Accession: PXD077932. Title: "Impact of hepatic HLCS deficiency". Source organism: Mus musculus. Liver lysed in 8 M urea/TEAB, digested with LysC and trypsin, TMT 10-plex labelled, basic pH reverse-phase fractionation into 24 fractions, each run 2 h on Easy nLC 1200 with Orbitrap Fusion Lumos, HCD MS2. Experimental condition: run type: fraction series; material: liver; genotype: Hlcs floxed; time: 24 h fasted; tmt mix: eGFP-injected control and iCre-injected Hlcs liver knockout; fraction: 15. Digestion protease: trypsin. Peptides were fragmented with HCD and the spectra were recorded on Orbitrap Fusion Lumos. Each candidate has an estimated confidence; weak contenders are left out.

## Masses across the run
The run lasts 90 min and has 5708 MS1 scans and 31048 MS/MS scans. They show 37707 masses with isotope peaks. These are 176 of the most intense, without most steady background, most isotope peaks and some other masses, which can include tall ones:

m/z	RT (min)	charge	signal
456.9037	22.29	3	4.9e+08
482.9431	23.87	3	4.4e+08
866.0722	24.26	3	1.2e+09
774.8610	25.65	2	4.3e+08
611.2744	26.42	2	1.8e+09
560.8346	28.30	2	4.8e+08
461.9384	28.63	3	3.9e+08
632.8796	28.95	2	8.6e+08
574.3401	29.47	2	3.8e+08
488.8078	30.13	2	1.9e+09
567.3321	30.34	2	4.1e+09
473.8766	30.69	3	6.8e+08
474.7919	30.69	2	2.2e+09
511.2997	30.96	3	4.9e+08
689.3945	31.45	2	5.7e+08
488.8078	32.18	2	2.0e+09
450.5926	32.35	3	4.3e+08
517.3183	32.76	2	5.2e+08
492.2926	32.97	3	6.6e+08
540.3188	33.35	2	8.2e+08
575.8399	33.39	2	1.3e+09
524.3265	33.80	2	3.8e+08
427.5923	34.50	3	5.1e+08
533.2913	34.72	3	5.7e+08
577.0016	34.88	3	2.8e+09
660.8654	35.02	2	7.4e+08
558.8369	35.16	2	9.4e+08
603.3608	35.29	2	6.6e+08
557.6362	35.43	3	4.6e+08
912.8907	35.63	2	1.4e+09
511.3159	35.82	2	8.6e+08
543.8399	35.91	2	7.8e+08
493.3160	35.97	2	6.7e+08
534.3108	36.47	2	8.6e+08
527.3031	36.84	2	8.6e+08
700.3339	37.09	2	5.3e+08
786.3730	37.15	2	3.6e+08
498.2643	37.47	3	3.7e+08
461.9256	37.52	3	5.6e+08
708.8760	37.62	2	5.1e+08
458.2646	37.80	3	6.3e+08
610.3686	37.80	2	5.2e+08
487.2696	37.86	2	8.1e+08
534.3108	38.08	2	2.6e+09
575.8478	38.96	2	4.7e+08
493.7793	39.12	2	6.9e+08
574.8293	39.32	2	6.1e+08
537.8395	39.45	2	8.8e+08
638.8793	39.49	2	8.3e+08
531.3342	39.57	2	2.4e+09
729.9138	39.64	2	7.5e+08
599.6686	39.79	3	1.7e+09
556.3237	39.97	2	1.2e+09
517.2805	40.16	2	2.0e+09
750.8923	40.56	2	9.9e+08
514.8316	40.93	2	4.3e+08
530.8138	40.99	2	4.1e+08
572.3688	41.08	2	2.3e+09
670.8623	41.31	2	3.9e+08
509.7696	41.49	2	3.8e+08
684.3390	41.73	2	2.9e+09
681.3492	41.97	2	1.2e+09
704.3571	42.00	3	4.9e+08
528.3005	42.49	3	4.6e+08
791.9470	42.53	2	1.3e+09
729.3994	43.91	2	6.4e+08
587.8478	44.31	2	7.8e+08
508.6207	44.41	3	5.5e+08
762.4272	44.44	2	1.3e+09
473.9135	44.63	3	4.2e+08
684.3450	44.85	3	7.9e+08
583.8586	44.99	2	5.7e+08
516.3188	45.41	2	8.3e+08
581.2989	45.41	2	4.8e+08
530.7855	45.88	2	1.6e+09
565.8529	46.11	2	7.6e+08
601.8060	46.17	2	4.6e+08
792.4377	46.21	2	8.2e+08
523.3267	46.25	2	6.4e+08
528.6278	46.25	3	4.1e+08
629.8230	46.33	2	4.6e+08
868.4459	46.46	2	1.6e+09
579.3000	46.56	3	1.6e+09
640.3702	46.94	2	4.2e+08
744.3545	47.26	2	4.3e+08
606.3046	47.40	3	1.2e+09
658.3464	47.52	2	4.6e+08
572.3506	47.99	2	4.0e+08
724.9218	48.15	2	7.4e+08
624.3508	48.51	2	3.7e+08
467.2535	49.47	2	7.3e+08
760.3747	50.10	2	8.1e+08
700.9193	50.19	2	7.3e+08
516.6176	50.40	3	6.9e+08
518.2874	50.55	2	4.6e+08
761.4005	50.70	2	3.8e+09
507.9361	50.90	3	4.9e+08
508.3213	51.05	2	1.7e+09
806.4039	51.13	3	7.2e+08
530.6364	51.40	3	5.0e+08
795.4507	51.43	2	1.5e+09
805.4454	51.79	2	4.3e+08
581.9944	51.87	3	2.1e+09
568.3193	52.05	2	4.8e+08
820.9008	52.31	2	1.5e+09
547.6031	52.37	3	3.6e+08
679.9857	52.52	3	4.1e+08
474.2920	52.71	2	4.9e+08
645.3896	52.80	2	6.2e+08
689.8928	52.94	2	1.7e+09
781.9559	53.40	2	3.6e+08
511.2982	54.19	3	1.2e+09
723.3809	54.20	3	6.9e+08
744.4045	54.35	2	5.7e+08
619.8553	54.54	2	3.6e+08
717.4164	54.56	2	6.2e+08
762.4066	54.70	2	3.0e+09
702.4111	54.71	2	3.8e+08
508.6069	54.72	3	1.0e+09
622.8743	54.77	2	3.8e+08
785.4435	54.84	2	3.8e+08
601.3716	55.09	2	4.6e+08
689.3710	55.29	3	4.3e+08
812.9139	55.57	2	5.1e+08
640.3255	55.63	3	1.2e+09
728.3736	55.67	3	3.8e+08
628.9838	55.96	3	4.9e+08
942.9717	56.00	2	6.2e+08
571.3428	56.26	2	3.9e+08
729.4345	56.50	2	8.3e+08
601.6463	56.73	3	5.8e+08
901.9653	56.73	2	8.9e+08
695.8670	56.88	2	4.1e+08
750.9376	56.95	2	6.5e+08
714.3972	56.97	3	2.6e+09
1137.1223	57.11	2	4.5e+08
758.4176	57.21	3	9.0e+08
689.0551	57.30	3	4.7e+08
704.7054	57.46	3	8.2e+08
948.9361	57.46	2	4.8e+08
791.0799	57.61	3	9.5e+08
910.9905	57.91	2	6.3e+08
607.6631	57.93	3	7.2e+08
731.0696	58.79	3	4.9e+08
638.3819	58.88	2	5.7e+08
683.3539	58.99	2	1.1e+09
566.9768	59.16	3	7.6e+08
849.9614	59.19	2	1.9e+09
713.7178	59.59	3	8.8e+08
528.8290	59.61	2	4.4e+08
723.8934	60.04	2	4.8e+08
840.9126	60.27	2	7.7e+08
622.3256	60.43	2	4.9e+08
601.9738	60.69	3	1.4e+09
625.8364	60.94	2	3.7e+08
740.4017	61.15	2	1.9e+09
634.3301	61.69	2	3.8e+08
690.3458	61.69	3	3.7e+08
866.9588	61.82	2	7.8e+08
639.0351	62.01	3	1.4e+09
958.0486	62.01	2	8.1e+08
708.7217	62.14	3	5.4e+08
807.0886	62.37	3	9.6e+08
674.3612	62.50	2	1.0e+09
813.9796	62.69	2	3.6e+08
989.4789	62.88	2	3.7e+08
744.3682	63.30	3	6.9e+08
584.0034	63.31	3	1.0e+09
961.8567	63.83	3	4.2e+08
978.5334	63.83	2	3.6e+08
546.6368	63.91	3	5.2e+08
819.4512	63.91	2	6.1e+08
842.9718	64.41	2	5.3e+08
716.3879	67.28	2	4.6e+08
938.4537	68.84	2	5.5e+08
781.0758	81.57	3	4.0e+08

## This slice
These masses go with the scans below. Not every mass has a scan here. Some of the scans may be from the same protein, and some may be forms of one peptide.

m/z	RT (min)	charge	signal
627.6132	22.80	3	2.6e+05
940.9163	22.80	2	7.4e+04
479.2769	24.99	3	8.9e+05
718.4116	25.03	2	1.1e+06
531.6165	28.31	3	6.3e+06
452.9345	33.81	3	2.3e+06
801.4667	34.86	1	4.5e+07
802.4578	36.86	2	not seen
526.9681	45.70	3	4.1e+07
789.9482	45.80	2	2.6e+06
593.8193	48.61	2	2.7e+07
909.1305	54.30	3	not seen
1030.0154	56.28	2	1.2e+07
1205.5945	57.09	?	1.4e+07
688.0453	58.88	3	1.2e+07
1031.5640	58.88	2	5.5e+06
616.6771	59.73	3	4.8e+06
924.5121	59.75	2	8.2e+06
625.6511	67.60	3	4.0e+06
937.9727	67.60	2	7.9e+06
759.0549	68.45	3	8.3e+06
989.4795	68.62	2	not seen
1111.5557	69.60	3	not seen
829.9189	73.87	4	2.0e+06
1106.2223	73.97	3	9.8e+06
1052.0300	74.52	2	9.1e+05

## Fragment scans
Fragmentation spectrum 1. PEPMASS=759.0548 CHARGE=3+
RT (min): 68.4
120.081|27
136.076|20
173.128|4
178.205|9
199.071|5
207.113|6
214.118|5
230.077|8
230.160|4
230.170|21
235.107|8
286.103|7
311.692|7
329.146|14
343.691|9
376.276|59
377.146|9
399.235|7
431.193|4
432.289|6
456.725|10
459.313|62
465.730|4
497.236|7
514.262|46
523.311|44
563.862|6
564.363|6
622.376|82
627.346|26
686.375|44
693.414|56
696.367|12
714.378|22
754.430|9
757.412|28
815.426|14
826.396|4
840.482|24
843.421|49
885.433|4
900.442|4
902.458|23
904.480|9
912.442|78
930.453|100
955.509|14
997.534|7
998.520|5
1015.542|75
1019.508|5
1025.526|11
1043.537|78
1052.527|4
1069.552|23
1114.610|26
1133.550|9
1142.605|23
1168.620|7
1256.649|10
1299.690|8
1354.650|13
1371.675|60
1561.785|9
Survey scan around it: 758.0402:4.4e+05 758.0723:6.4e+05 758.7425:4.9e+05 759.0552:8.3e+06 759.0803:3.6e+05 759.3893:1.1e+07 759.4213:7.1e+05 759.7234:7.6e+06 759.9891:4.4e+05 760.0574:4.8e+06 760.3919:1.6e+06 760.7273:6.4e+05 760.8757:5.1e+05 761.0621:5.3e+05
ID: RLEDLSESIVNDFAYM(ox)K(tmt) [99%]
Assignments: [(930.453, "b8"), (622.376, "y3-CH4SO"), (1043.537, "b9"), (912.442, "b8-H2O"), (1015.542, "a9"), (459.313, "y2-CH4SO"), (1371.675, "b12"), (376.276, "y1"), (693.414, "y4-CH4SO"), (843.421, "b7"), (514.262, "b4"), (523.311, "y2"), (686.375, "y3"), (757.412, "y4"), (120.081, "F immonium"), (627.346, "b5"), (1114.610, "a10"), (840.482, "y5-CH4SO"), (1069.552, "y7-CH4SO"), (902.458, "a8"), (1142.605, "b10"), (714.378, "b6"), (230.170, "intact tag"), (136.076, "Y immonium"), (815.426, "a7"), (955.509, "y6-CH4SO"), (329.146, "VND internal"), (1354.650, "b12-NH3"), (696.367, "b6-H2O"), (1025.526, "b9-H2O"), (456.725, "b8-H2O^2+"), (1256.649, "b11"), (377.146, "NDF internal"), (904.480, "y5"), (343.691, "y3^2+"), (1561.785, "y11"), (1133.550, "y7"), (230.077, "ND internal"), (235.107, "AY internal"), (497.236, "b4-NH3"), (311.692, "y3-CH4SO^2+"), (1168.620, "y8-CH4SO"), (399.235, "b3"), (207.113, "AY-CO internal"), (214.118, "VN internal"), (1019.508, "y6"), (465.730, "b8^2+"), (826.396, "b7-NH3")]

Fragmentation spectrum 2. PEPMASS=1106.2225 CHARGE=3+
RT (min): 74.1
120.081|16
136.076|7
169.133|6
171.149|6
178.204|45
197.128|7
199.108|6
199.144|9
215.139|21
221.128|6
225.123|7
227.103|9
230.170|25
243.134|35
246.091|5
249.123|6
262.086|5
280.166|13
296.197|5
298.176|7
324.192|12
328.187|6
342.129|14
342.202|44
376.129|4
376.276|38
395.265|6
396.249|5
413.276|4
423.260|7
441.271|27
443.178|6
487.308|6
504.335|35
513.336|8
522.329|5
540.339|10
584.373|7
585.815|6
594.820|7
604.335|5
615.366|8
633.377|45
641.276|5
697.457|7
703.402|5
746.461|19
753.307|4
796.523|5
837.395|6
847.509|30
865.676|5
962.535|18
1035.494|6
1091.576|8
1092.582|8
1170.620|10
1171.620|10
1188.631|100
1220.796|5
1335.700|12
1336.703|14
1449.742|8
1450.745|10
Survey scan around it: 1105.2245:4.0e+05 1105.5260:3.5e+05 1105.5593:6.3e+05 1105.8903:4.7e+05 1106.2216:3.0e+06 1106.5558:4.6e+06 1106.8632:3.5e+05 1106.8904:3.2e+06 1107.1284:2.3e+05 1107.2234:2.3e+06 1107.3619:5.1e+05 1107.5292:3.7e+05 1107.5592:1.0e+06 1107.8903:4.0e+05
ID: ELVVVYGTTENSPVTFMNFPEDTLEQK(tmt) [99%]
Assignments: [(1188.631, "y8"), (633.377, "y3"), (342.202, "b3"), (376.276, "y1"), (504.335, "y2"), (243.134, "b2"), (847.509, "y5"), (441.271, "b4"), (230.170, "intact tag"), (215.139, "a2"), (746.461, "y4"), (120.081, "F immonium"), (342.129, "PED internal"), (1336.703, "y9 iso1"), (280.166, "PVT-H2O internal"), (324.192, "b3-H2O"), (1335.700, "y9"), (540.339, "b5"), (1171.620, "y8-H2O iso1"), (1170.620, "y8-H2O"), (1450.745, "y10 iso1"), (199.144, "VV internal"), (227.103, "PE internal"), (1449.742, "y10"), (615.366, "y3-H2O"), (225.123, "b2-H2O"), (594.820, "y8^2+"), (423.260, "b4-H2O"), (136.076, "Y immonium"), (298.176, "PVT internal"), (197.128, "PV internal"), (171.149, "VV-CO internal"), (199.108, "PE-CO internal"), (487.308, "y2-NH3"), (443.178, "PEDT internal"), (585.815, "y8-H2O^2+"), (169.133, "PV-CO internal"), (221.128, "TF-CO internal"), (249.123, "TF internal"), (246.091, "MN internal"), (522.329, "b5-H2O"), (703.402, "b6"), (413.276, "a4")]

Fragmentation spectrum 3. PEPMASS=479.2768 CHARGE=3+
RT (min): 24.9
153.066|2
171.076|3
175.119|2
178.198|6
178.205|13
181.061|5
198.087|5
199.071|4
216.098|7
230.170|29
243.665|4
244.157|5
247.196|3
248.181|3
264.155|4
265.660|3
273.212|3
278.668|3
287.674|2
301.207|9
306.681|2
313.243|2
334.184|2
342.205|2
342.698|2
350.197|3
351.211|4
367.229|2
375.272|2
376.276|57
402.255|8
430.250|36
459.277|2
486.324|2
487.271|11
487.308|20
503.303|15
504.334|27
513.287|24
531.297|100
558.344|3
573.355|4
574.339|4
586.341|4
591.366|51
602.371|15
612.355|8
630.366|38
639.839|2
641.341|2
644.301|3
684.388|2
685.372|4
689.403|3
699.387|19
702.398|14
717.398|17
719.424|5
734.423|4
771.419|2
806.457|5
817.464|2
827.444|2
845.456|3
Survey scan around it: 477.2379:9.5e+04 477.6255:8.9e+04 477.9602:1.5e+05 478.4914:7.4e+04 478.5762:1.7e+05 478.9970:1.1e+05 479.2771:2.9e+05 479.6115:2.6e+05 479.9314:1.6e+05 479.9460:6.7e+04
ID: (tmt)-AETVSQSQK(tmt) [99%]
Assignments: [(531.297, "b3"), (376.276, "y1"), (591.366, "y3"), (630.366, "b4"), (430.250, "b2"), (230.170, "intact tag"), (504.334, "y2"), (513.287, "b3-H2O"), (487.308, "y2-NH3"), (699.387, "b5-H2O"), (717.398, "b5"), (503.303, "a3"), (602.371, "a4"), (702.398, "y4-NH3"), (301.207, "b1"), (402.255, "a2"), (612.355, "b4-H2O"), (216.098, "SQ internal"), (244.157, "y2-NH3^2+"), (719.424, "y4"), (806.457, "y5"), (198.087, "SQ-H2O internal"), (573.355, "y3-H2O"), (351.211, "y4-H2O^2+"), (574.339, "y3-NH3"), (689.403, "a5"), (273.212, "a1"), (845.456, "b6"), (827.444, "b6-H2O"), (287.674, "y3-NH3^2+"), (817.464, "a6"), (486.324, "y2-H2O")]

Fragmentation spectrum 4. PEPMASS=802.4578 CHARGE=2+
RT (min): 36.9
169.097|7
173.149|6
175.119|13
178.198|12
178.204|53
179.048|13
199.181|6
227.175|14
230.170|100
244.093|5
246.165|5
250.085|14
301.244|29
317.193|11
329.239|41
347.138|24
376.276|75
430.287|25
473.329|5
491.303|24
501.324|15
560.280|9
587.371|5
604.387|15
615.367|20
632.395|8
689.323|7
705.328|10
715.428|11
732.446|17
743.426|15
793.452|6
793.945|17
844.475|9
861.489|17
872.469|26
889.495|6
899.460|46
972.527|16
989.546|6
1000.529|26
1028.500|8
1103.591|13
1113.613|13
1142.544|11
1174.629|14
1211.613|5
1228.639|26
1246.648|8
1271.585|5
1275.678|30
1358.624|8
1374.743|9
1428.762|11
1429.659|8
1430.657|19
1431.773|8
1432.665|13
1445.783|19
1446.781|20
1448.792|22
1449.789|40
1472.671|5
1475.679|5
ID: (tmt)-VTANQEQIDK(tmt) [99%]
Assignments: [(230.170, "intact tag"), (376.276, "y1"), (329.239, "b1"), (1275.678, "y9"), (301.244, "a1"), (1000.529, "b7"), (872.469, "b6"), (1228.639, "b9"), (430.287, "b2"), (491.303, "y2"), (615.367, "b4"), (793.945, "prec-NH3^2+"), (861.489, "y5"), (732.446, "y4"), (972.527, "y6-NH3"), (501.324, "b3"), (604.387, "y3"), (743.426, "b5"), (1174.629, "y8"), (1103.591, "y7"), (1113.613, "b8"), (715.428, "a5"), (844.475, "a6"), (793.452, "prec-H2O^2+"), (989.546, "y6"), (587.371, "a4"), (473.329, "a3"), (1211.613, "b9-NH3")]

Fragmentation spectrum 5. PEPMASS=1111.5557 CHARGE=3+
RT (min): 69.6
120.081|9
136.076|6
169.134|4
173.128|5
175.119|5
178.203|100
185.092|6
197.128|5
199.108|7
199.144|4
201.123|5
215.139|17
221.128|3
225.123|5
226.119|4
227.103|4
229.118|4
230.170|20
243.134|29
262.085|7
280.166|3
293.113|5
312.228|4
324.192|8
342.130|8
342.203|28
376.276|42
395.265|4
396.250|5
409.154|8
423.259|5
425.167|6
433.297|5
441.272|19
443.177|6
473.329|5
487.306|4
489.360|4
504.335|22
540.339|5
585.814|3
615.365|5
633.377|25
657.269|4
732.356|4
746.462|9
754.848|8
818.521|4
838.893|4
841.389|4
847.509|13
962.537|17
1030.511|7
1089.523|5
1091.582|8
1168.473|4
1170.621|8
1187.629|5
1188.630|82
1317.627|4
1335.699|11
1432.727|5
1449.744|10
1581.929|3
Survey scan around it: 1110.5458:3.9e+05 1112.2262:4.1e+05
Relative to scan 2, this peptide measures about 16.00 Da heavier. Shared peaks include scan 2's y1, y2, y3, y4, y5, y8, y9 and y10.
ID: ELVVVYGTTENSPVTFM(ox)NFPEDTLEQK(tmt) [95%] / ELVVVYGTTENSP(ox)VTFMNFPEDTLEQK(tmt) [5%]
Assignments for the first candidate: [(1188.630, "y8"), (376.276, "y1"), (243.134, "b2"), (342.203, "b3"), (633.377, "y3"), (504.335, "y2"), (230.170, "intact tag"), (441.272, "b4"), (215.139, "a2"), (847.509, "y5"), (1335.699, "y9"), (1449.744, "y10"), (746.462, "y4"), (120.081, "F immonium"), (409.154, "FM(ox)N internal"), (324.192, "b3-H2O"), (1170.621, "y8-H2O"), (342.130, "PED internal"), (262.085, "M(ox)N internal"), (199.108, "PE-CO internal"), (185.092, "SP internal"), (136.076, "Y immonium"), (443.177, "PEDT internal"), (225.123, "b2-H2O"), (1432.727, "y10-NH3"), (197.128, "PV internal"), (173.128, "VT-CO internal"), (423.259, "b4-H2O"), (201.123, "VT internal"), (540.339, "b5"), (615.365, "y3-H2O"), (199.144, "VV internal"), (227.103, "PE internal"), (169.134, "PV-CO internal"), (487.306, "y2-NH3"), (312.228, "LVV internal"), (585.814, "y8-H2O^2+")]

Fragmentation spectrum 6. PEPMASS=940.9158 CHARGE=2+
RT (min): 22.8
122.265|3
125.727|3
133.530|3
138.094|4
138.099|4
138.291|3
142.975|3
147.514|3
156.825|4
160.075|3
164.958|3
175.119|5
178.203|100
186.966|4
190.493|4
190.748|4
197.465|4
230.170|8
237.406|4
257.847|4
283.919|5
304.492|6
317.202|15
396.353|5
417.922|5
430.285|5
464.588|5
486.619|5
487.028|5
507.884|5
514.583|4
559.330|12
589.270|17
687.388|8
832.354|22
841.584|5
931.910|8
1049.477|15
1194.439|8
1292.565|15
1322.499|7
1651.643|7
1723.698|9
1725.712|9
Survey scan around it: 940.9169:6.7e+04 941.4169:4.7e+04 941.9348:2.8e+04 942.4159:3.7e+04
ID: (tmt)-SIEQSC(cam)DQDENGNR [99%]
Assignments: [(832.354, "y7"), (589.270, "y5"), (1292.565, "b9"), (1049.477, "b7"), (317.202, "b1"), (559.330, "b3"), (230.170, "intact tag"), (1194.439, "y10"), (687.388, "b4"), (931.910, "prec-H2O^2+"), (1322.499, "y11"), (430.285, "b2"), (175.119, "y1")]

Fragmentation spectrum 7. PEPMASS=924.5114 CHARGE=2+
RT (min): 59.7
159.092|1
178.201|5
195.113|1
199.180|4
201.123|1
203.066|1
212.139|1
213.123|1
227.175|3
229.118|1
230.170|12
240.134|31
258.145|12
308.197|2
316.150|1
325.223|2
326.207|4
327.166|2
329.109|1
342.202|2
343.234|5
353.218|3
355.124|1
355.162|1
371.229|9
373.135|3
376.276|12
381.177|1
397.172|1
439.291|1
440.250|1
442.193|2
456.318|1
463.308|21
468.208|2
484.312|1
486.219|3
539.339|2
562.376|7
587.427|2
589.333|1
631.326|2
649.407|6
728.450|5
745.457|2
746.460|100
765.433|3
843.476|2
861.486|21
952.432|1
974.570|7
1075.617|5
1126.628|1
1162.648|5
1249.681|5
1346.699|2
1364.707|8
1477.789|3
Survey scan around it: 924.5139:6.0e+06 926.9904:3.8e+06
ID: GSLLIDSSTIDPSVSK(tmt) [99%]
Assignments: [(746.460, "y5"), (240.134, "b3-H2O"), (861.486, "y6"), (463.308, "y2"), (376.276, "y1"), (258.145, "b3"), (230.170, "intact tag"), (371.229, "b4"), (1364.707, "y11"), (974.570, "y7"), (562.376, "y3"), (649.407, "y4"), (1075.617, "y8"), (1162.648, "y9"), (343.234, "a4"), (728.450, "y5-H2O"), (1249.681, "y10"), (199.180, "LL-CO internal"), (227.175, "LL internal"), (353.218, "b4-H2O"), (1477.789, "y12"), (342.202, "LID internal"), (843.476, "y6-H2O"), (1346.699, "y11-H2O"), (203.066, "DS internal"), (201.123, "SL internal"), (229.118, "ID internal"), (456.318, "a5"), (316.150, "IDS internal"), (484.312, "b5")]

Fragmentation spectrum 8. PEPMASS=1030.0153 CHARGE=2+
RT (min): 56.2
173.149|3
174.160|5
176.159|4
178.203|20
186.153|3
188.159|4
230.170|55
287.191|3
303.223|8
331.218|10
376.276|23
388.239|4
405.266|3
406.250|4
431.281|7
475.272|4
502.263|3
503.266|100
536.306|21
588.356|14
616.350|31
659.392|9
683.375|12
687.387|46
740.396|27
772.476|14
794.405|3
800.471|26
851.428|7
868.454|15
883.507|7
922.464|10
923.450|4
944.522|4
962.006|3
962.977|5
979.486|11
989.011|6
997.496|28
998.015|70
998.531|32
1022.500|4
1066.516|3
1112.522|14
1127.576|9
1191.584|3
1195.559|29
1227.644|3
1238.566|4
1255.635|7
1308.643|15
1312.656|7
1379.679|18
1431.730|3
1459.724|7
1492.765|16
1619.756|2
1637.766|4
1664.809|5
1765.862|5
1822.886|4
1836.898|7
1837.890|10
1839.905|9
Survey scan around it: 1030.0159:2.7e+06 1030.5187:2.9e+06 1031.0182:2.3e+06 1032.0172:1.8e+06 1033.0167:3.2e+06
ID: (tmt)-TGDIALM(ox)DEQGFC(cam)K(tmt) [99%]
Assignments: [(503.266, "b3"), (998.015, "prec-CH4SO^2+"), (230.170, "intact tag"), (687.387, "b5"), (998.531, "b8-CH4SO"), (616.350, "b4"), (1195.559, "y8-CH4SO"), (997.496, "y6"), (740.396, "y4"), (800.471, "b6"), (376.276, "y1"), (536.306, "y2"), (1379.679, "y10-CH4SO"), (1492.765, "y11-CH4SO"), (868.454, "y5"), (1308.643, "y9-CH4SO"), (588.356, "a4"), (772.476, "a6"), (1112.522, "y7"), (683.375, "y3"), (979.486, "y6-H2O"), (331.218, "b1"), (659.392, "a5"), (1127.576, "b9-CH4SO"), (303.223, "a1"), (851.428, "y5-NH3"), (883.507, "b7-CH4SO"), (1255.635, "b10-CH4SO"), (1312.656, "b11-CH4SO"), (1459.724, "b12-CH4SO"), (1664.809, "y13-CH4SO"), (388.239, "b2"), (475.272, "a3"), (1191.584, "b9"), (1619.756, "b13-CH4SO")]

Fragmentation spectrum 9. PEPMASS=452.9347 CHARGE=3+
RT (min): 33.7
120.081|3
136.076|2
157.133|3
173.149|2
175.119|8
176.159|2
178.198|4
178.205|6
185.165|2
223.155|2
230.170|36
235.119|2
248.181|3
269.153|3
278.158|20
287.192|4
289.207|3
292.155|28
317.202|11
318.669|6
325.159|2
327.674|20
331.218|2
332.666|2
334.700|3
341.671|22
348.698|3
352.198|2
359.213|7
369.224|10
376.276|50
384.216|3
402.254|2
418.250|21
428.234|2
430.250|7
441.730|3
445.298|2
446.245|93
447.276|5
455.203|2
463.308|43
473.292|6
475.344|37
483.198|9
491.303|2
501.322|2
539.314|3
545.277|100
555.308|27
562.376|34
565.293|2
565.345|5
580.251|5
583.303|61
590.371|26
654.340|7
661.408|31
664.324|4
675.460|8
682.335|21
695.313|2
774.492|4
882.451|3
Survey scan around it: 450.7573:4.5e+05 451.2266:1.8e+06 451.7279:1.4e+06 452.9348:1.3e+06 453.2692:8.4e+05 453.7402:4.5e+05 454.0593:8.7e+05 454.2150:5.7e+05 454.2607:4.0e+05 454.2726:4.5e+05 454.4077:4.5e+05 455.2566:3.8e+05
ID: (tmt)-SEHLADVK(tmt) [99%]
Assignments: [(446.245, "b2"), (583.303, "b3"), (376.276, "y1"), (475.344, "y2"), (230.170, "intact tag"), (661.408, "y4"), (292.155, "b3^2+"), (555.308, "a3"), (590.371, "y3"), (418.250, "a2"), (317.202, "b1"), (447.276, "y6-H2O^2+"), (774.492, "y5"), (384.216, "b5^2+"), (441.730, "b6^2+"), (348.698, "b4^2+"), (882.451, "b6"), (289.207, "a1"), (565.293, "b3-H2O"), (428.234, "b2-H2O")]

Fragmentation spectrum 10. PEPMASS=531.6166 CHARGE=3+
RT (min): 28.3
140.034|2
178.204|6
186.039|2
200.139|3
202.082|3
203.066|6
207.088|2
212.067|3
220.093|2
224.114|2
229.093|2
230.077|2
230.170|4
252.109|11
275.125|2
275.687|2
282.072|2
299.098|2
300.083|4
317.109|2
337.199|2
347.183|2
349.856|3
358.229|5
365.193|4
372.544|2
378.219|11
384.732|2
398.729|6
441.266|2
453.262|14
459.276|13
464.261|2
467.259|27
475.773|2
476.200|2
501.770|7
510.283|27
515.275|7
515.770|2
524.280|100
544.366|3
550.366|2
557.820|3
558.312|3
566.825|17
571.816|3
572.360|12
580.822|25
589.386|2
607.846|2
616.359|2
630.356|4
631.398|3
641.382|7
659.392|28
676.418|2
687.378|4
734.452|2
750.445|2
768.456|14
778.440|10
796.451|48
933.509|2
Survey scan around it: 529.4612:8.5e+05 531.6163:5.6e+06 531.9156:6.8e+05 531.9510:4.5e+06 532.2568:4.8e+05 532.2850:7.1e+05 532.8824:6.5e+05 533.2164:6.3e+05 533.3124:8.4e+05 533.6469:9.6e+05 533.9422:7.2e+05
ID: (tmt)-GATLSHHNIVNNS [99%]
Assignments: [(524.280, "b8^2+"), (796.451, "b6"), (659.392, "b5"), (467.259, "b7^2+"), (580.822, "b9^2+"), (768.456, "a6"), (459.276, "b3"), (572.360, "b4"), (252.109, "HN internal"), (778.440, "b6-H2O"), (515.275, "b8-H2O^2+"), (641.382, "b5-H2O"), (398.729, "b6^2+"), (203.066, "y2-NH3"), (358.229, "b2"), (687.378, "b11^2+"), (365.193, "HNI internal"), (630.356, "b10^2+"), (230.170, "intact tag"), (202.082, "y2-H2O"), (631.398, "a5"), (544.366, "a4"), (571.816, "b9-H2O^2+"), (441.266, "b3-H2O"), (317.109, "y3-NH3"), (229.093, "NN internal"), (220.093, "y2"), (224.114, "HN-CO internal"), (933.509, "b7"), (476.200, "SHHN internal"), (515.770, "b8-NH3^2+"), (464.261, "HNIV internal"), (275.125, "HH internal")]

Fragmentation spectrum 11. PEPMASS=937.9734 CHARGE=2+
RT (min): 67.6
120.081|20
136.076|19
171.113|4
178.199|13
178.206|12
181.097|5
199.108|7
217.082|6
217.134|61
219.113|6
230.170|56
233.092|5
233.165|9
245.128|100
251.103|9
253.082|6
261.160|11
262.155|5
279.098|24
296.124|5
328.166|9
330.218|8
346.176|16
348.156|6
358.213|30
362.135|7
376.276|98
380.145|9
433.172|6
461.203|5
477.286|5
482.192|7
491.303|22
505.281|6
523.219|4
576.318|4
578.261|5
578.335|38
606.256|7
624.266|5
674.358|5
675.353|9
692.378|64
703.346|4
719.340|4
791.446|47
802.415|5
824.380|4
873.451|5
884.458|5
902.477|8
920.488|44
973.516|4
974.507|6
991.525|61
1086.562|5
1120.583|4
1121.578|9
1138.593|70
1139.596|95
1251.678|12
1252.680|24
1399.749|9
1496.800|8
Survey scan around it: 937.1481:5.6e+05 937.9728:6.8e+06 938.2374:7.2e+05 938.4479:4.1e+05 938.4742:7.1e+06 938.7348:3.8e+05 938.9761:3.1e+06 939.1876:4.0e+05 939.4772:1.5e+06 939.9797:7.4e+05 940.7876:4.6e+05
ID: YDTPFIFAEVNSDK(tmt) [99%]
Assignments: [(245.128, "PF internal"), (376.276, "y1"), (1139.596, "y8 iso1"), (1138.593, "y8"), (692.378, "y4"), (217.134, "PF-CO internal"), (991.525, "y7"), (230.170, "intact tag"), (791.446, "y5"), (920.488, "y6"), (578.335, "y3"), (358.213, "PFI internal"), (279.098, "b2"), (491.303, "y2"), (120.081, "F immonium"), (136.076, "Y immonium"), (346.176, "TPF internal"), (1251.678, "y9"), (261.160, "FI internal"), (251.103, "a2"), (233.165, "FI-CO internal"), (675.353, "y4-NH3"), (1121.578, "y8-NH3"), (328.166, "TPF-H2O internal"), (380.145, "b3"), (902.477, "y6-H2O"), (606.256, "b5-H2O"), (362.135, "b3-H2O"), (199.108, "TP internal"), (219.113, "FA internal"), (217.082, "DT internal"), (505.281, "PFIF internal"), (348.156, "FAE internal"), (974.507, "y7-NH3"), (181.097, "TP-H2O internal"), (624.266, "b5"), (461.203, "DTPF internal"), (171.113, "TP-CO internal"), (719.340, "b6-H2O"), (576.318, "PFIFA internal"), (1120.583, "y8-H2O"), (973.516, "y7-H2O")]

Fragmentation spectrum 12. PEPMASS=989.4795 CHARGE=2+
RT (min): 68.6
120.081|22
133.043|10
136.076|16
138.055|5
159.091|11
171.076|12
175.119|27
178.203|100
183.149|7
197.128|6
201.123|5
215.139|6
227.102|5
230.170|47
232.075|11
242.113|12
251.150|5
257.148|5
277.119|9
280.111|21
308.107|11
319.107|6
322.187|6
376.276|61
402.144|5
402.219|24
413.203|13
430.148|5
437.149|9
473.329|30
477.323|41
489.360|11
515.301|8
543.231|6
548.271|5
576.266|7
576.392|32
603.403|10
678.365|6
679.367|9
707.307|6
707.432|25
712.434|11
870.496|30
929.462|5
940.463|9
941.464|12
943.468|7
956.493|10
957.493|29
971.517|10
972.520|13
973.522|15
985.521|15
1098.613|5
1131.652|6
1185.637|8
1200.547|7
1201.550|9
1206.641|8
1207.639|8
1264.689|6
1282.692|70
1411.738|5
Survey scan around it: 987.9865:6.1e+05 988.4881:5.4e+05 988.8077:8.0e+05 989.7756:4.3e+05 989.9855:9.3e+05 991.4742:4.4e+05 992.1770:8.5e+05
ID: no confident match

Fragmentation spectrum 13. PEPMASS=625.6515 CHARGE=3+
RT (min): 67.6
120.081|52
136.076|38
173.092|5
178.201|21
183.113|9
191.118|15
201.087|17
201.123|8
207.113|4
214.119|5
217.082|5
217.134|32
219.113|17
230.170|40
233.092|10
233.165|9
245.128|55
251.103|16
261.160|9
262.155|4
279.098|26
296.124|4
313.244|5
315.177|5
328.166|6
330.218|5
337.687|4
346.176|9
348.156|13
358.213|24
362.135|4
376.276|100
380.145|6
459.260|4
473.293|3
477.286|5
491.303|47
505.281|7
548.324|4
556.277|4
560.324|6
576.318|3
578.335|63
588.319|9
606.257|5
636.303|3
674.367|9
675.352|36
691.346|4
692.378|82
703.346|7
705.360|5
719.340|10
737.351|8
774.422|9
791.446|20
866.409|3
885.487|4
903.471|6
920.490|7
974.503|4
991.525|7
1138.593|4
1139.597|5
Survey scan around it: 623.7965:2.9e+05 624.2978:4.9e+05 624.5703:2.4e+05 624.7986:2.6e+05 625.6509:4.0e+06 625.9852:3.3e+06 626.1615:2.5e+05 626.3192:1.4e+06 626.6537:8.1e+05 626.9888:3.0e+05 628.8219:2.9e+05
The same neutral mass as scan 11, in a different charge state and at about the same time. Recurring here: scan 11's y1, y2, y3, y4, y5, y6, y7 and y8.
ID: YDTPFIFAEVNSDK(tmt) [99%]
Assignments: [(376.276, "y1"), (692.378, "y4"), (578.335, "y3"), (245.128, "PF internal"), (120.081, "F immonium"), (491.303, "y2"), (230.170, "intact tag"), (136.076, "Y immonium"), (675.352, "y4-NH3"), (217.134, "PF-CO internal"), (279.098, "b2"), (358.213, "PFI internal"), (791.446, "y5"), (219.113, "FA internal"), (201.087, "AE internal"), (251.103, "a2"), (191.118, "FA-CO internal"), (348.156, "FAE internal"), (719.340, "b6-H2O"), (774.422, "y5-NH3"), (674.367, "y4-H2O"), (346.176, "TPF internal"), (233.165, "FI-CO internal"), (261.160, "FI internal"), (737.351, "b6"), (920.490, "y6"), (505.281, "PFIF internal"), (991.525, "y7"), (380.145, "b3"), (560.324, "y3-H2O"), (328.166, "TPF-H2O internal"), (903.471, "y6-NH3"), (214.119, "VN internal"), (173.092, "AE-CO internal"), (1139.597, "y8 iso1"), (705.360, "PFIFAE internal"), (217.082, "DT internal"), (606.257, "b5-H2O"), (1138.593, "y8"), (337.687, "y4-H2O^2+"), (974.503, "y7-NH3"), (362.135, "b3-H2O"), (459.260, "TPFI internal"), (866.409, "b7-H2O"), (576.318, "PFIFA internal"), (473.293, "y2-H2O")]

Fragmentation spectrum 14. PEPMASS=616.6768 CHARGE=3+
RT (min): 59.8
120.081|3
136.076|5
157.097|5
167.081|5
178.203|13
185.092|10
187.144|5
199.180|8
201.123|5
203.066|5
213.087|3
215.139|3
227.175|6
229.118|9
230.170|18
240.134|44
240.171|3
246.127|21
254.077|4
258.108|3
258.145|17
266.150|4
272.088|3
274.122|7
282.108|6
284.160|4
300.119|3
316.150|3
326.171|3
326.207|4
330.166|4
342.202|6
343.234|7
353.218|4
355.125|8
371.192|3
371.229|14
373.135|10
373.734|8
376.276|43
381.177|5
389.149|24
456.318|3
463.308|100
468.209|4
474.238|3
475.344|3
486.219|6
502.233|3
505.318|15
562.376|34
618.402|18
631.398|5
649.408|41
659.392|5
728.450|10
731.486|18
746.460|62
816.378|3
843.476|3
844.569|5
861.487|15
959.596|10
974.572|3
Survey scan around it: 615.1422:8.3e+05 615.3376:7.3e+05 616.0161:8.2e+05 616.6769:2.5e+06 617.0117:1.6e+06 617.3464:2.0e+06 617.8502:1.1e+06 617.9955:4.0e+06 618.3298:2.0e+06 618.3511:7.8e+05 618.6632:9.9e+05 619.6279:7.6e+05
Same neutral mass as scan 7, at another charge and at about the same time. Recurring here: scan 7's b4, y1, y2, y3, y4, y5, y6 and y7.
ID: GSLLIDSSTIDPSVSK(tmt) [99%]
Assignments: [(463.308, "y2"), (746.460, "y5"), (240.134, "b3-H2O"), (376.276, "y1"), (649.408, "y4"), (562.376, "y3"), (230.170, "intact tag"), (258.145, "b3"), (861.487, "y6"), (371.229, "b4"), (728.450, "y5-H2O"), (185.092, "PS internal"), (229.118, "ID internal"), (199.180, "LL-CO internal"), (373.734, "y5^2+"), (343.234, "a4"), (282.108, "DPS-H2O internal"), (227.175, "LL internal"), (342.202, "LID internal"), (201.123, "SL internal"), (631.398, "y4-H2O"), (167.081, "PS-H2O internal"), (203.066, "DS internal"), (157.097, "PS-CO internal"), (187.144, "TI-CO internal"), (353.218, "b4-H2O"), (266.150, "PSV-H2O internal"), (330.166, "TID internal"), (284.160, "PSV internal"), (300.119, "DPS internal"), (974.572, "y7"), (326.171, "IDP internal"), (213.087, "DP internal"), (316.150, "IDS internal"), (371.192, "PSVS internal"), (843.476, "y6-H2O"), (215.139, "TI internal")]

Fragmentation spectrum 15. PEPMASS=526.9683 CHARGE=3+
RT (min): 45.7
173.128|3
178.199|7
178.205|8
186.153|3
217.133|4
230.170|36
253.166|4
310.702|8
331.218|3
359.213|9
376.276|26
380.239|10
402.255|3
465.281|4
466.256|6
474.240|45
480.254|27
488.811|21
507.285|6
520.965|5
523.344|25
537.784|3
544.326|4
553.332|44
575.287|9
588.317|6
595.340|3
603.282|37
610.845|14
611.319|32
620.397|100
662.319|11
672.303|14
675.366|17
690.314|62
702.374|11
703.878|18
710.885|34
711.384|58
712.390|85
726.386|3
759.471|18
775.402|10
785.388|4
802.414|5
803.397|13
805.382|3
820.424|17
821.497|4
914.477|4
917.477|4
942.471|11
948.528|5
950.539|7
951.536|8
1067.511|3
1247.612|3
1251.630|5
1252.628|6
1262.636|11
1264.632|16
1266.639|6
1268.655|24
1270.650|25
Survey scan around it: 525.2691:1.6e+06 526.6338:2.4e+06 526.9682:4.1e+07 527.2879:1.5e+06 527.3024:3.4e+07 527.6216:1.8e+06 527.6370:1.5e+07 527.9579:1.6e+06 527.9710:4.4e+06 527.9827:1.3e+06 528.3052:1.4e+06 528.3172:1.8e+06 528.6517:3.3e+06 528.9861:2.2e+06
ID: (tmt)-EDESIRPFK(tmt) [99%]
Assignments: [(620.397, "y3"), (690.314, "b4"), (474.240, "b2"), (553.332, "y7^2+"), (603.282, "b3"), (230.170, "intact tag"), (480.254, "b6^2+"), (376.276, "y1"), (523.344, "y2"), (488.811, "y6^2+"), (759.471, "y4-NH3"), (610.845, "y8^2+"), (672.303, "b4-H2O"), (803.397, "b5"), (942.471, "b6-NH3"), (662.319, "a4"), (380.239, "y4-NH3^2+"), (775.402, "a5"), (359.213, "b1"), (575.287, "a3"), (310.702, "y3^2+"), (520.965, "prec-H2O^3+"), (544.326, "y7-H2O^2+"), (785.388, "b5-H2O"), (331.218, "a1")]

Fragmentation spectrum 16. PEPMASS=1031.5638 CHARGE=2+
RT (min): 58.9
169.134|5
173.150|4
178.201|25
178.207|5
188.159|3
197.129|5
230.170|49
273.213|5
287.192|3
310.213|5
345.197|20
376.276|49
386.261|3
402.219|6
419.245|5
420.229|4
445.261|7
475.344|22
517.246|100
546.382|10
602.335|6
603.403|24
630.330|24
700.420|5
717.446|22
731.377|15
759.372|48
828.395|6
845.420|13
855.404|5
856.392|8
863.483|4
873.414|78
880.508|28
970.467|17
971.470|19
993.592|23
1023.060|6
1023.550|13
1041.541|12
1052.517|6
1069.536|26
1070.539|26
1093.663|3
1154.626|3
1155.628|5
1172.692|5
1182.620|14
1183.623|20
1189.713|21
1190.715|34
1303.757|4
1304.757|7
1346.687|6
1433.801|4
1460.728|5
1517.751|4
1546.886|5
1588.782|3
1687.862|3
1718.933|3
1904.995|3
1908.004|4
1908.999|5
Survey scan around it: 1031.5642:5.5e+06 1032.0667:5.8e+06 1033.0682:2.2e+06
ID: (tmt)-DGDLENPVLYNGAVK(tmt) [99%]
Assignments: [(517.246, "b3"), (873.414, "b6"), (376.276, "y1"), (230.170, "intact tag"), (759.372, "b5"), (880.508, "y6"), (1070.539, "b8 iso1"), (1069.536, "b8"), (630.330, "b4"), (603.403, "y4"), (993.592, "y7"), (717.446, "y5"), (475.344, "y2"), (1189.713, "y9"), (345.197, "b1"), (1183.623, "b9 iso1"), (971.470, "b7 iso1"), (970.467, "b7"), (731.377, "a5"), (1182.620, "b9"), (845.420, "a6"), (1041.541, "a8"), (546.382, "y3"), (856.392, "b6-NH3"), (1304.757, "y10 iso1"), (602.335, "a4"), (1023.060, "prec-NH3^2+"), (1052.517, "b8-NH3"), (402.219, "b2"), (169.134, "PV-CO internal"), (1172.692, "y9-NH3"), (700.420, "y5-NH3"), (197.129, "PV internal"), (310.213, "PVL internal"), (855.404, "b6-H2O"), (1303.757, "y10"), (863.483, "y6-NH3"), (1154.626, "a9")]

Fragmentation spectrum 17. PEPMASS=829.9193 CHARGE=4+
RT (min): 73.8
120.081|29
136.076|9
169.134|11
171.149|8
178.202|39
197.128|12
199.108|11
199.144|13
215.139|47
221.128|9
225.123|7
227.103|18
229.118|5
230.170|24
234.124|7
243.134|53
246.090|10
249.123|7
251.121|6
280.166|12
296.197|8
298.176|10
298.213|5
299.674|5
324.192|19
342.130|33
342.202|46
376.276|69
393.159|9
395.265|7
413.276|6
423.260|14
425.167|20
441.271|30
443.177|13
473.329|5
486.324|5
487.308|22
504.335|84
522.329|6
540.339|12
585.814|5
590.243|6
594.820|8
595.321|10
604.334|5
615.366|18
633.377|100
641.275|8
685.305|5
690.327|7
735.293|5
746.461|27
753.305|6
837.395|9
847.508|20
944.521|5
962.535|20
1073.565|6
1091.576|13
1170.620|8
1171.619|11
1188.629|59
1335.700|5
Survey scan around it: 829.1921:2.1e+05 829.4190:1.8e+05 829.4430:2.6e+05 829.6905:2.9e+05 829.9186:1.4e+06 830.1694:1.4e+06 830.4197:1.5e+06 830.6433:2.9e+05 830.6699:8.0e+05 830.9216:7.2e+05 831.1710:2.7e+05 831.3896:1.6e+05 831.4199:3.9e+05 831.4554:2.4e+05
Same neutral mass as scan 2, at another charge and at about the same time. Recurring here: that scan's y1, y2, y3, y4, y5, y8, y8^2+ and y9.
ID: ELVVVYGTTENSPVTFMNFPEDTLEQK(tmt) [99%]
Assignments: [(633.377, "y3"), (504.335, "y2"), (376.276, "y1"), (1188.629, "y8"), (243.134, "b2"), (215.139, "a2"), (342.202, "b3"), (342.130, "PED internal"), (441.271, "b4"), (120.081, "F immonium"), (746.461, "y4"), (230.170, "intact tag"), (487.308, "y2-NH3"), (847.508, "y5"), (324.192, "b3-H2O"), (227.103, "PE internal"), (615.366, "y3-H2O"), (423.260, "b4-H2O"), (443.177, "PEDT internal"), (199.144, "VV internal"), (197.128, "PV internal"), (540.339, "b5"), (280.166, "PVT-H2O internal"), (199.108, "PE-CO internal"), (169.134, "PV-CO internal"), (1171.619, "y8-H2O iso1"), (246.090, "MN internal"), (595.321, "y8^2+ iso1"), (298.176, "PVT internal"), (221.128, "TF-CO internal"), (393.159, "FMN internal"), (136.076, "Y immonium"), (171.149, "VV-CO internal"), (1170.620, "y8-H2O"), (594.820, "y8^2+"), (225.123, "b2-H2O"), (249.123, "TF internal"), (690.327, "PVTFMN internal"), (522.329, "b5-H2O"), (413.276, "a4"), (486.324, "y2-H2O"), (1335.700, "y9"), (585.814, "y8-H2O^2+"), (298.213, "VVV internal"), (685.305, "PEDTLE internal")]

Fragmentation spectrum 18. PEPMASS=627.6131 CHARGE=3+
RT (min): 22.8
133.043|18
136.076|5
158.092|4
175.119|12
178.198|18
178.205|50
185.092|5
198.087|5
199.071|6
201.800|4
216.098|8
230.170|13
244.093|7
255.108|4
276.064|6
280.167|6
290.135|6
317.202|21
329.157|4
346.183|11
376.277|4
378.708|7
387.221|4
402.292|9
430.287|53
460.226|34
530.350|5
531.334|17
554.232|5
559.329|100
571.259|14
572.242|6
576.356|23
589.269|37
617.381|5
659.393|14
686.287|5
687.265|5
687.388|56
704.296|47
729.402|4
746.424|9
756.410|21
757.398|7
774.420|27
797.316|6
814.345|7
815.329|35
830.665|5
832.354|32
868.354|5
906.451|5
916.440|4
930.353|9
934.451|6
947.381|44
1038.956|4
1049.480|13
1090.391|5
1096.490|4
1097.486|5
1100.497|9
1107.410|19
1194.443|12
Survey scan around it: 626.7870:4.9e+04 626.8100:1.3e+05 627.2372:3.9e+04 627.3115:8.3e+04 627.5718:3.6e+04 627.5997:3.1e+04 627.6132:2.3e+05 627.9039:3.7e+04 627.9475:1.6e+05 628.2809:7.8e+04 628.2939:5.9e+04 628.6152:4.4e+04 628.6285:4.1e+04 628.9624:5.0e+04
Same neutral mass as scan 6, in a different charge state and at about the same time. The peaks in common include scan 6's b2, b3, b4, b7, y1, y5, y7 and y10.
ID: (tmt)-SIEQSC(cam)DQDENGNR [99%]
Assignments: [(559.329, "b3"), (687.388, "b4"), (430.287, "b2"), (704.296, "y6"), (947.381, "y8"), (589.269, "y5"), (815.329, "y7-NH3"), (460.226, "y4"), (832.354, "y7"), (774.420, "b5"), (317.202, "b1"), (756.410, "b5-H2O"), (1107.410, "y9"), (133.043, "C(cam) immonium"), (531.334, "a3"), (659.393, "a4"), (571.259, "y5-H2O"), (230.170, "intact tag"), (1049.480, "b7"), (175.119, "y1"), (1194.443, "y10"), (346.183, "y3"), (402.292, "a2"), (746.424, "a5"), (930.353, "y8-NH3"), (216.098, "QS internal"), (814.345, "y7-H2O"), (244.093, "DQ internal"), (757.398, "b5-NH3"), (934.451, "b6"), (572.242, "y5-NH3"), (276.064, "C(cam)D internal"), (198.087, "QS-H2O internal"), (1090.391, "y9-NH3"), (686.287, "y6-H2O"), (906.451, "a6"), (687.265, "y6-NH3"), (329.157, "y3-NH3"), (158.092, "y1-NH3"), (916.440, "b6-H2O")]

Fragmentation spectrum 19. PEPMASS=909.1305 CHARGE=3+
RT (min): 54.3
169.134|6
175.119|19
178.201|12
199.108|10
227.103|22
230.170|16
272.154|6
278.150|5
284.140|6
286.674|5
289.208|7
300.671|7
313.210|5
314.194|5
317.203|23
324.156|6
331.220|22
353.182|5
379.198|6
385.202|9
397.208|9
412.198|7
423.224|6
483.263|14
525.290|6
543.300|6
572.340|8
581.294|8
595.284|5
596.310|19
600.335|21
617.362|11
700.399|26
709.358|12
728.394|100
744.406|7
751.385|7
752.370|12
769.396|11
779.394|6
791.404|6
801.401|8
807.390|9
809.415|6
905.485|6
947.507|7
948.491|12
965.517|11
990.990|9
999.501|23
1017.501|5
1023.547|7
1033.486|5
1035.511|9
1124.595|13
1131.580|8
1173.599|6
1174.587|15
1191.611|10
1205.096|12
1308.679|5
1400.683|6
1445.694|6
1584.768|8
ID: (tmt)-SPWQPPTTPSPEPEPVPEPDRR [99%]
Assignments: [(728.394, "b4"), (700.399, "a4"), (999.501, "y18^2+"), (317.203, "b1"), (227.103, "PE internal"), (331.220, "y2"), (600.335, "b3"), (175.119, "y1"), (596.310, "y10^2+"), (230.170, "intact tag"), (1174.587, "y10-NH3"), (483.263, "y8^2+"), (1124.595, "b8"), (1205.096, "y21^2+"), (709.358, "y12^2+"), (948.491, "y8-NH3"), (752.370, "y6-NH3"), (769.396, "y6"), (965.517, "y8"), (199.108, "PT internal"), (1191.611, "y10"), (990.990, "y18-NH3^2+"), (397.208, "PPTT internal"), (385.202, "y6^2+"), (581.294, "PPTTPS internal"), (801.401, "y14^2+"), (572.340, "a3"), (1584.768, "y14-NH3"), (1023.547, "b7"), (947.507, "y8-H2O"), (751.385, "y6-H2O"), (289.208, "a1"), (412.198, "PWQ internal"), (284.140, "PW internal"), (1173.599, "y10-H2O"), (423.224, "PEPV internal"), (525.290, "y4-H2O"), (543.300, "y4"), (1400.683, "y12-NH3"), (324.156, "PEP internal"), (272.154, "y4^2+"), (313.210, "y2-H2O"), (1308.679, "b10"), (595.284, "PEPDR internal"), (314.194, "y2-NH3")]

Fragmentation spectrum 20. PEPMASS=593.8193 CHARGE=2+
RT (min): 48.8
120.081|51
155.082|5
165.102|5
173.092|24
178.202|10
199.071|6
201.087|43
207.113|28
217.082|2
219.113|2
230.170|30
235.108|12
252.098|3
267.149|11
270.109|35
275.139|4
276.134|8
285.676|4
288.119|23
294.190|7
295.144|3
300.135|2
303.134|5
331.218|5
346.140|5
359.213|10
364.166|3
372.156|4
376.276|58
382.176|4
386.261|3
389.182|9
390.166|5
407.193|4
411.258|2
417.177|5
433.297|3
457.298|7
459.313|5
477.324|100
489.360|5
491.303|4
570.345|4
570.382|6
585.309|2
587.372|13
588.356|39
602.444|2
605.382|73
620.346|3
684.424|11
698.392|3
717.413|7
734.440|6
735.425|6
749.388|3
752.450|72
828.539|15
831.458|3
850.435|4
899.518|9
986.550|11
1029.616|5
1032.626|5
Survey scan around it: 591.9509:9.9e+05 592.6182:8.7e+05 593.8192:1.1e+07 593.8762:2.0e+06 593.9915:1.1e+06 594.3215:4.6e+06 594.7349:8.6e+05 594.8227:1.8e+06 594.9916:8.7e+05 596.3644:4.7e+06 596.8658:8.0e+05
ID: AESFFQTK(tmt) [99%]
Assignments: [(477.324, "y2"), (605.382, "y3"), (752.450, "y4"), (376.276, "y1"), (120.081, "F immonium"), (201.087, "b2"), (588.356, "y3-NH3"), (270.109, "b3-H2O"), (230.170, "intact tag"), (207.113, "SF-CO internal"), (173.092, "a2"), (288.119, "b3"), (587.372, "y3-H2O"), (235.108, "SF internal"), (986.550, "y6"), (267.149, "FF-CO internal"), (899.518, "y5"), (276.134, "FQ internal"), (735.425, "y4-NH3"), (734.440, "y4-H2O"), (199.071, "ES-H2O internal"), (417.177, "b4-H2O"), (459.313, "y2-H2O"), (382.176, "SFF internal"), (295.144, "FF internal"), (364.166, "SFF-H2O internal"), (585.309, "prec-NH3^2+"), (217.082, "ES internal")]

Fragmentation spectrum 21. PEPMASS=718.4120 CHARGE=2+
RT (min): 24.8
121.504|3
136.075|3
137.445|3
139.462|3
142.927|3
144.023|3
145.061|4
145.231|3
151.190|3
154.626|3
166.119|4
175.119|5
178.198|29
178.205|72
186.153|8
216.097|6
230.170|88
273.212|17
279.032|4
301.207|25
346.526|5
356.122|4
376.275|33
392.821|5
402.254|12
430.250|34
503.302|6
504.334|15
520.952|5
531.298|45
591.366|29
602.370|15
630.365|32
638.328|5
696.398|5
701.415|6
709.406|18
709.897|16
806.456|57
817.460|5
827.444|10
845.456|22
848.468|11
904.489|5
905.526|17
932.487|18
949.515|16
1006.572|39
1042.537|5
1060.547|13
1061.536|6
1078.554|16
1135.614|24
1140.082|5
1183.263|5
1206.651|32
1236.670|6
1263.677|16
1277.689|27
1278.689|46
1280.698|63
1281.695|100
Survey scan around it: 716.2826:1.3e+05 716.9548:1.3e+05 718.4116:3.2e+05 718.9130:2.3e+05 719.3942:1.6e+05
Same neutral mass as scan 3, in a different charge state and at about the same time. Recurring here: scan 3's b2, b3, b4, b6, y1, y2, y3 and y5.
ID: (tmt)-AETVSQSQK(tmt) [99%]
Assignments: [(230.170, "intact tag"), (806.456, "y5"), (531.298, "b3"), (1006.572, "y7"), (430.250, "b2"), (376.275, "y1"), (630.365, "b4"), (591.366, "y3"), (301.207, "b1"), (1135.614, "y8"), (845.456, "b6"), (932.487, "b7"), (709.406, "prec-H2O^2+"), (905.526, "y6"), (273.212, "a1"), (709.897, "prec-NH3^2+"), (504.334, "y2"), (602.370, "a4"), (1060.547, "b8"), (402.254, "a2"), (827.444, "b6-H2O"), (503.302, "a3"), (701.415, "y4-H2O"), (216.097, "SQ internal"), (1042.537, "b8-H2O"), (817.460, "a6"), (904.489, "a7")]

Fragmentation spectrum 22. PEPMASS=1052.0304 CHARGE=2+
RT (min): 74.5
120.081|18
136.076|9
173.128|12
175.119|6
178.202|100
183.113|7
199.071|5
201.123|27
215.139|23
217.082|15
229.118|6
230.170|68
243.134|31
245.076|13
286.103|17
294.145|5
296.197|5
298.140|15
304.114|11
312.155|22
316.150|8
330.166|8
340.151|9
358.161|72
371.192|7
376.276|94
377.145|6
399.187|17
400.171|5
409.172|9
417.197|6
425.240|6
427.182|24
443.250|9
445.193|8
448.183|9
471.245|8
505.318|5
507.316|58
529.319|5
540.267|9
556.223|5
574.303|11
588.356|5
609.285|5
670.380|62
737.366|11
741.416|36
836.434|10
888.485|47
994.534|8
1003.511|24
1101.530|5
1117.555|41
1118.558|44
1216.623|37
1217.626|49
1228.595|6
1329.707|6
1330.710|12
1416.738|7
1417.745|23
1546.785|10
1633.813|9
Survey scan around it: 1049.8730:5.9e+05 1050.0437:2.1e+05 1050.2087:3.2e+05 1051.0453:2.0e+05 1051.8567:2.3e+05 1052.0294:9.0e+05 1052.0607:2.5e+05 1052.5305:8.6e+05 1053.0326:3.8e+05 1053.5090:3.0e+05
ID: LEDLSESIVNDFAYMK(tmt) [99%]
Assignments: [(376.276, "y1"), (358.161, "b3"), (230.170, "intact tag"), (670.380, "y3"), (507.316, "y2"), (1217.626, "y8 iso1"), (888.485, "y5"), (1118.558, "y7 iso1"), (1117.555, "y7"), (1216.623, "y8"), (741.416, "y4"), (243.134, "b2"), (201.123, "LS internal"), (1003.511, "y6"), (215.139, "a2"), (120.081, "F immonium"), (286.103, "SES-H2O internal"), (217.082, "SE internal"), (298.140, "DLS-H2O internal"), (245.076, "ED internal"), (173.128, "LS-CO internal"), (304.114, "SES internal"), (443.250, "a4"), (540.267, "b5-H2O"), (136.076, "Y immonium"), (448.183, "NDFA internal"), (340.151, "b3-H2O"), (316.150, "DLS internal"), (471.245, "b4"), (445.193, "EDLS internal"), (330.166, "a3"), (1416.738, "y10"), (183.113, "LS-H2O internal"), (1329.707, "y9"), (229.118, "DL internal"), (377.145, "NDF internal"), (417.197, "LSES internal"), (199.071, "SE-H2O internal")]

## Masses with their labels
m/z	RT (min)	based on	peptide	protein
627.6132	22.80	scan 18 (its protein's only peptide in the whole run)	(tmt)-SIEQSC(cam)DQDENGNR	Stx2 (rests on one peptide)
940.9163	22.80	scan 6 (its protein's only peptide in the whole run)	(tmt)-SIEQSC(cam)DQDENGNR	Stx2 (rests on one peptide)
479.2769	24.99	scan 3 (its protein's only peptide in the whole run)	(tmt)-AETVSQSQK(tmt)	Scaf11 (rests on one peptide)
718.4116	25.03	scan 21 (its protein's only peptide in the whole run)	(tmt)-AETVSQSQK(tmt)	Scaf11 (rests on one peptide)
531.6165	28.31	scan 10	(tmt)-GATLSHHNIVNNS	Acsf2
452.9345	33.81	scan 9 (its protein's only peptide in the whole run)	(tmt)-SEHLADVK(tmt)	Gvin1 (rests on one peptide)
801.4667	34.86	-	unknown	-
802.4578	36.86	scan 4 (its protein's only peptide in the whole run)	(tmt)-VTANQEQIDK(tmt)	Xrcc6 (rests on one peptide)
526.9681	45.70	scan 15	(tmt)-EDESIRPFK(tmt)	Ephx1
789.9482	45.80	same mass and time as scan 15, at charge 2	(tmt)-EDESIRPFK(tmt)	Ephx1
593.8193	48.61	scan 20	AESFFQTK(tmt)	Apeh
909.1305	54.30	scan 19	(tmt)-SPWQPPTTPSPEPEPVPEPDRR	Tgm1
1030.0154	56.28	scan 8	(tmt)-TGDIALM(ox)DEQGFC(cam)K(tmt)	Acsf2
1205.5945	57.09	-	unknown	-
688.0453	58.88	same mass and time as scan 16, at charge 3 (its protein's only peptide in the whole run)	(tmt)-DGDLENPVLYNGAVK(tmt)	Erp29 (rests on one peptide)
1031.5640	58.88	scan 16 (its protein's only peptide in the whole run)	(tmt)-DGDLENPVLYNGAVK(tmt)	Erp29 (rests on one peptide)
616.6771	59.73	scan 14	GSLLIDSSTIDPSVSK(tmt)	Hibadh
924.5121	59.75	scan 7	GSLLIDSSTIDPSVSK(tmt)	Hibadh
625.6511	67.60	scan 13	YDTPFIFAEVNSDK(tmt)	Tgm1
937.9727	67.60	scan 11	YDTPFIFAEVNSDK(tmt)	Tgm1
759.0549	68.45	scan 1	RLEDLSESIVNDFAYM(ox)K(tmt)	Tmed10
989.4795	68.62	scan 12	unknown	-
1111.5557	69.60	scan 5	ELVVVYGTTENSPVTFM(ox)NFPEDTLEQK(tmt) (site uncertain)	Acsf2
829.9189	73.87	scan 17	ELVVVYGTTENSPVTFMNFPEDTLEQK(tmt)	Acsf2
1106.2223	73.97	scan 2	ELVVVYGTTENSPVTFMNFPEDTLEQK(tmt)	Acsf2
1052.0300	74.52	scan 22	LEDLSESIVNDFAYMK(tmt)	Tmed10

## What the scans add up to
- Scans 1 and 22: 2 peptides of Transmembrane emp24 domain-containing protein 10 (Tmed10, Q9D1D4). These scans cover residues 153-169 of its 219 residues.
- Scans 2, 5, 8, 10 and 17: 3 peptides of Medium-chain acyl-CoA ligase ACSF2, mitochondrial (Acsf2, Q8VCW8). These scans cover residues 272-284, 403-429 and 491-504 of its 615 residues.
- Scans 11, 13 and 19: 2 peptides of Protein-glutamine gamma-glutamyltransferase K (Tgm1, A0A0R4J293). These scans cover residues 14-35 and 488-501 of its 815 residues.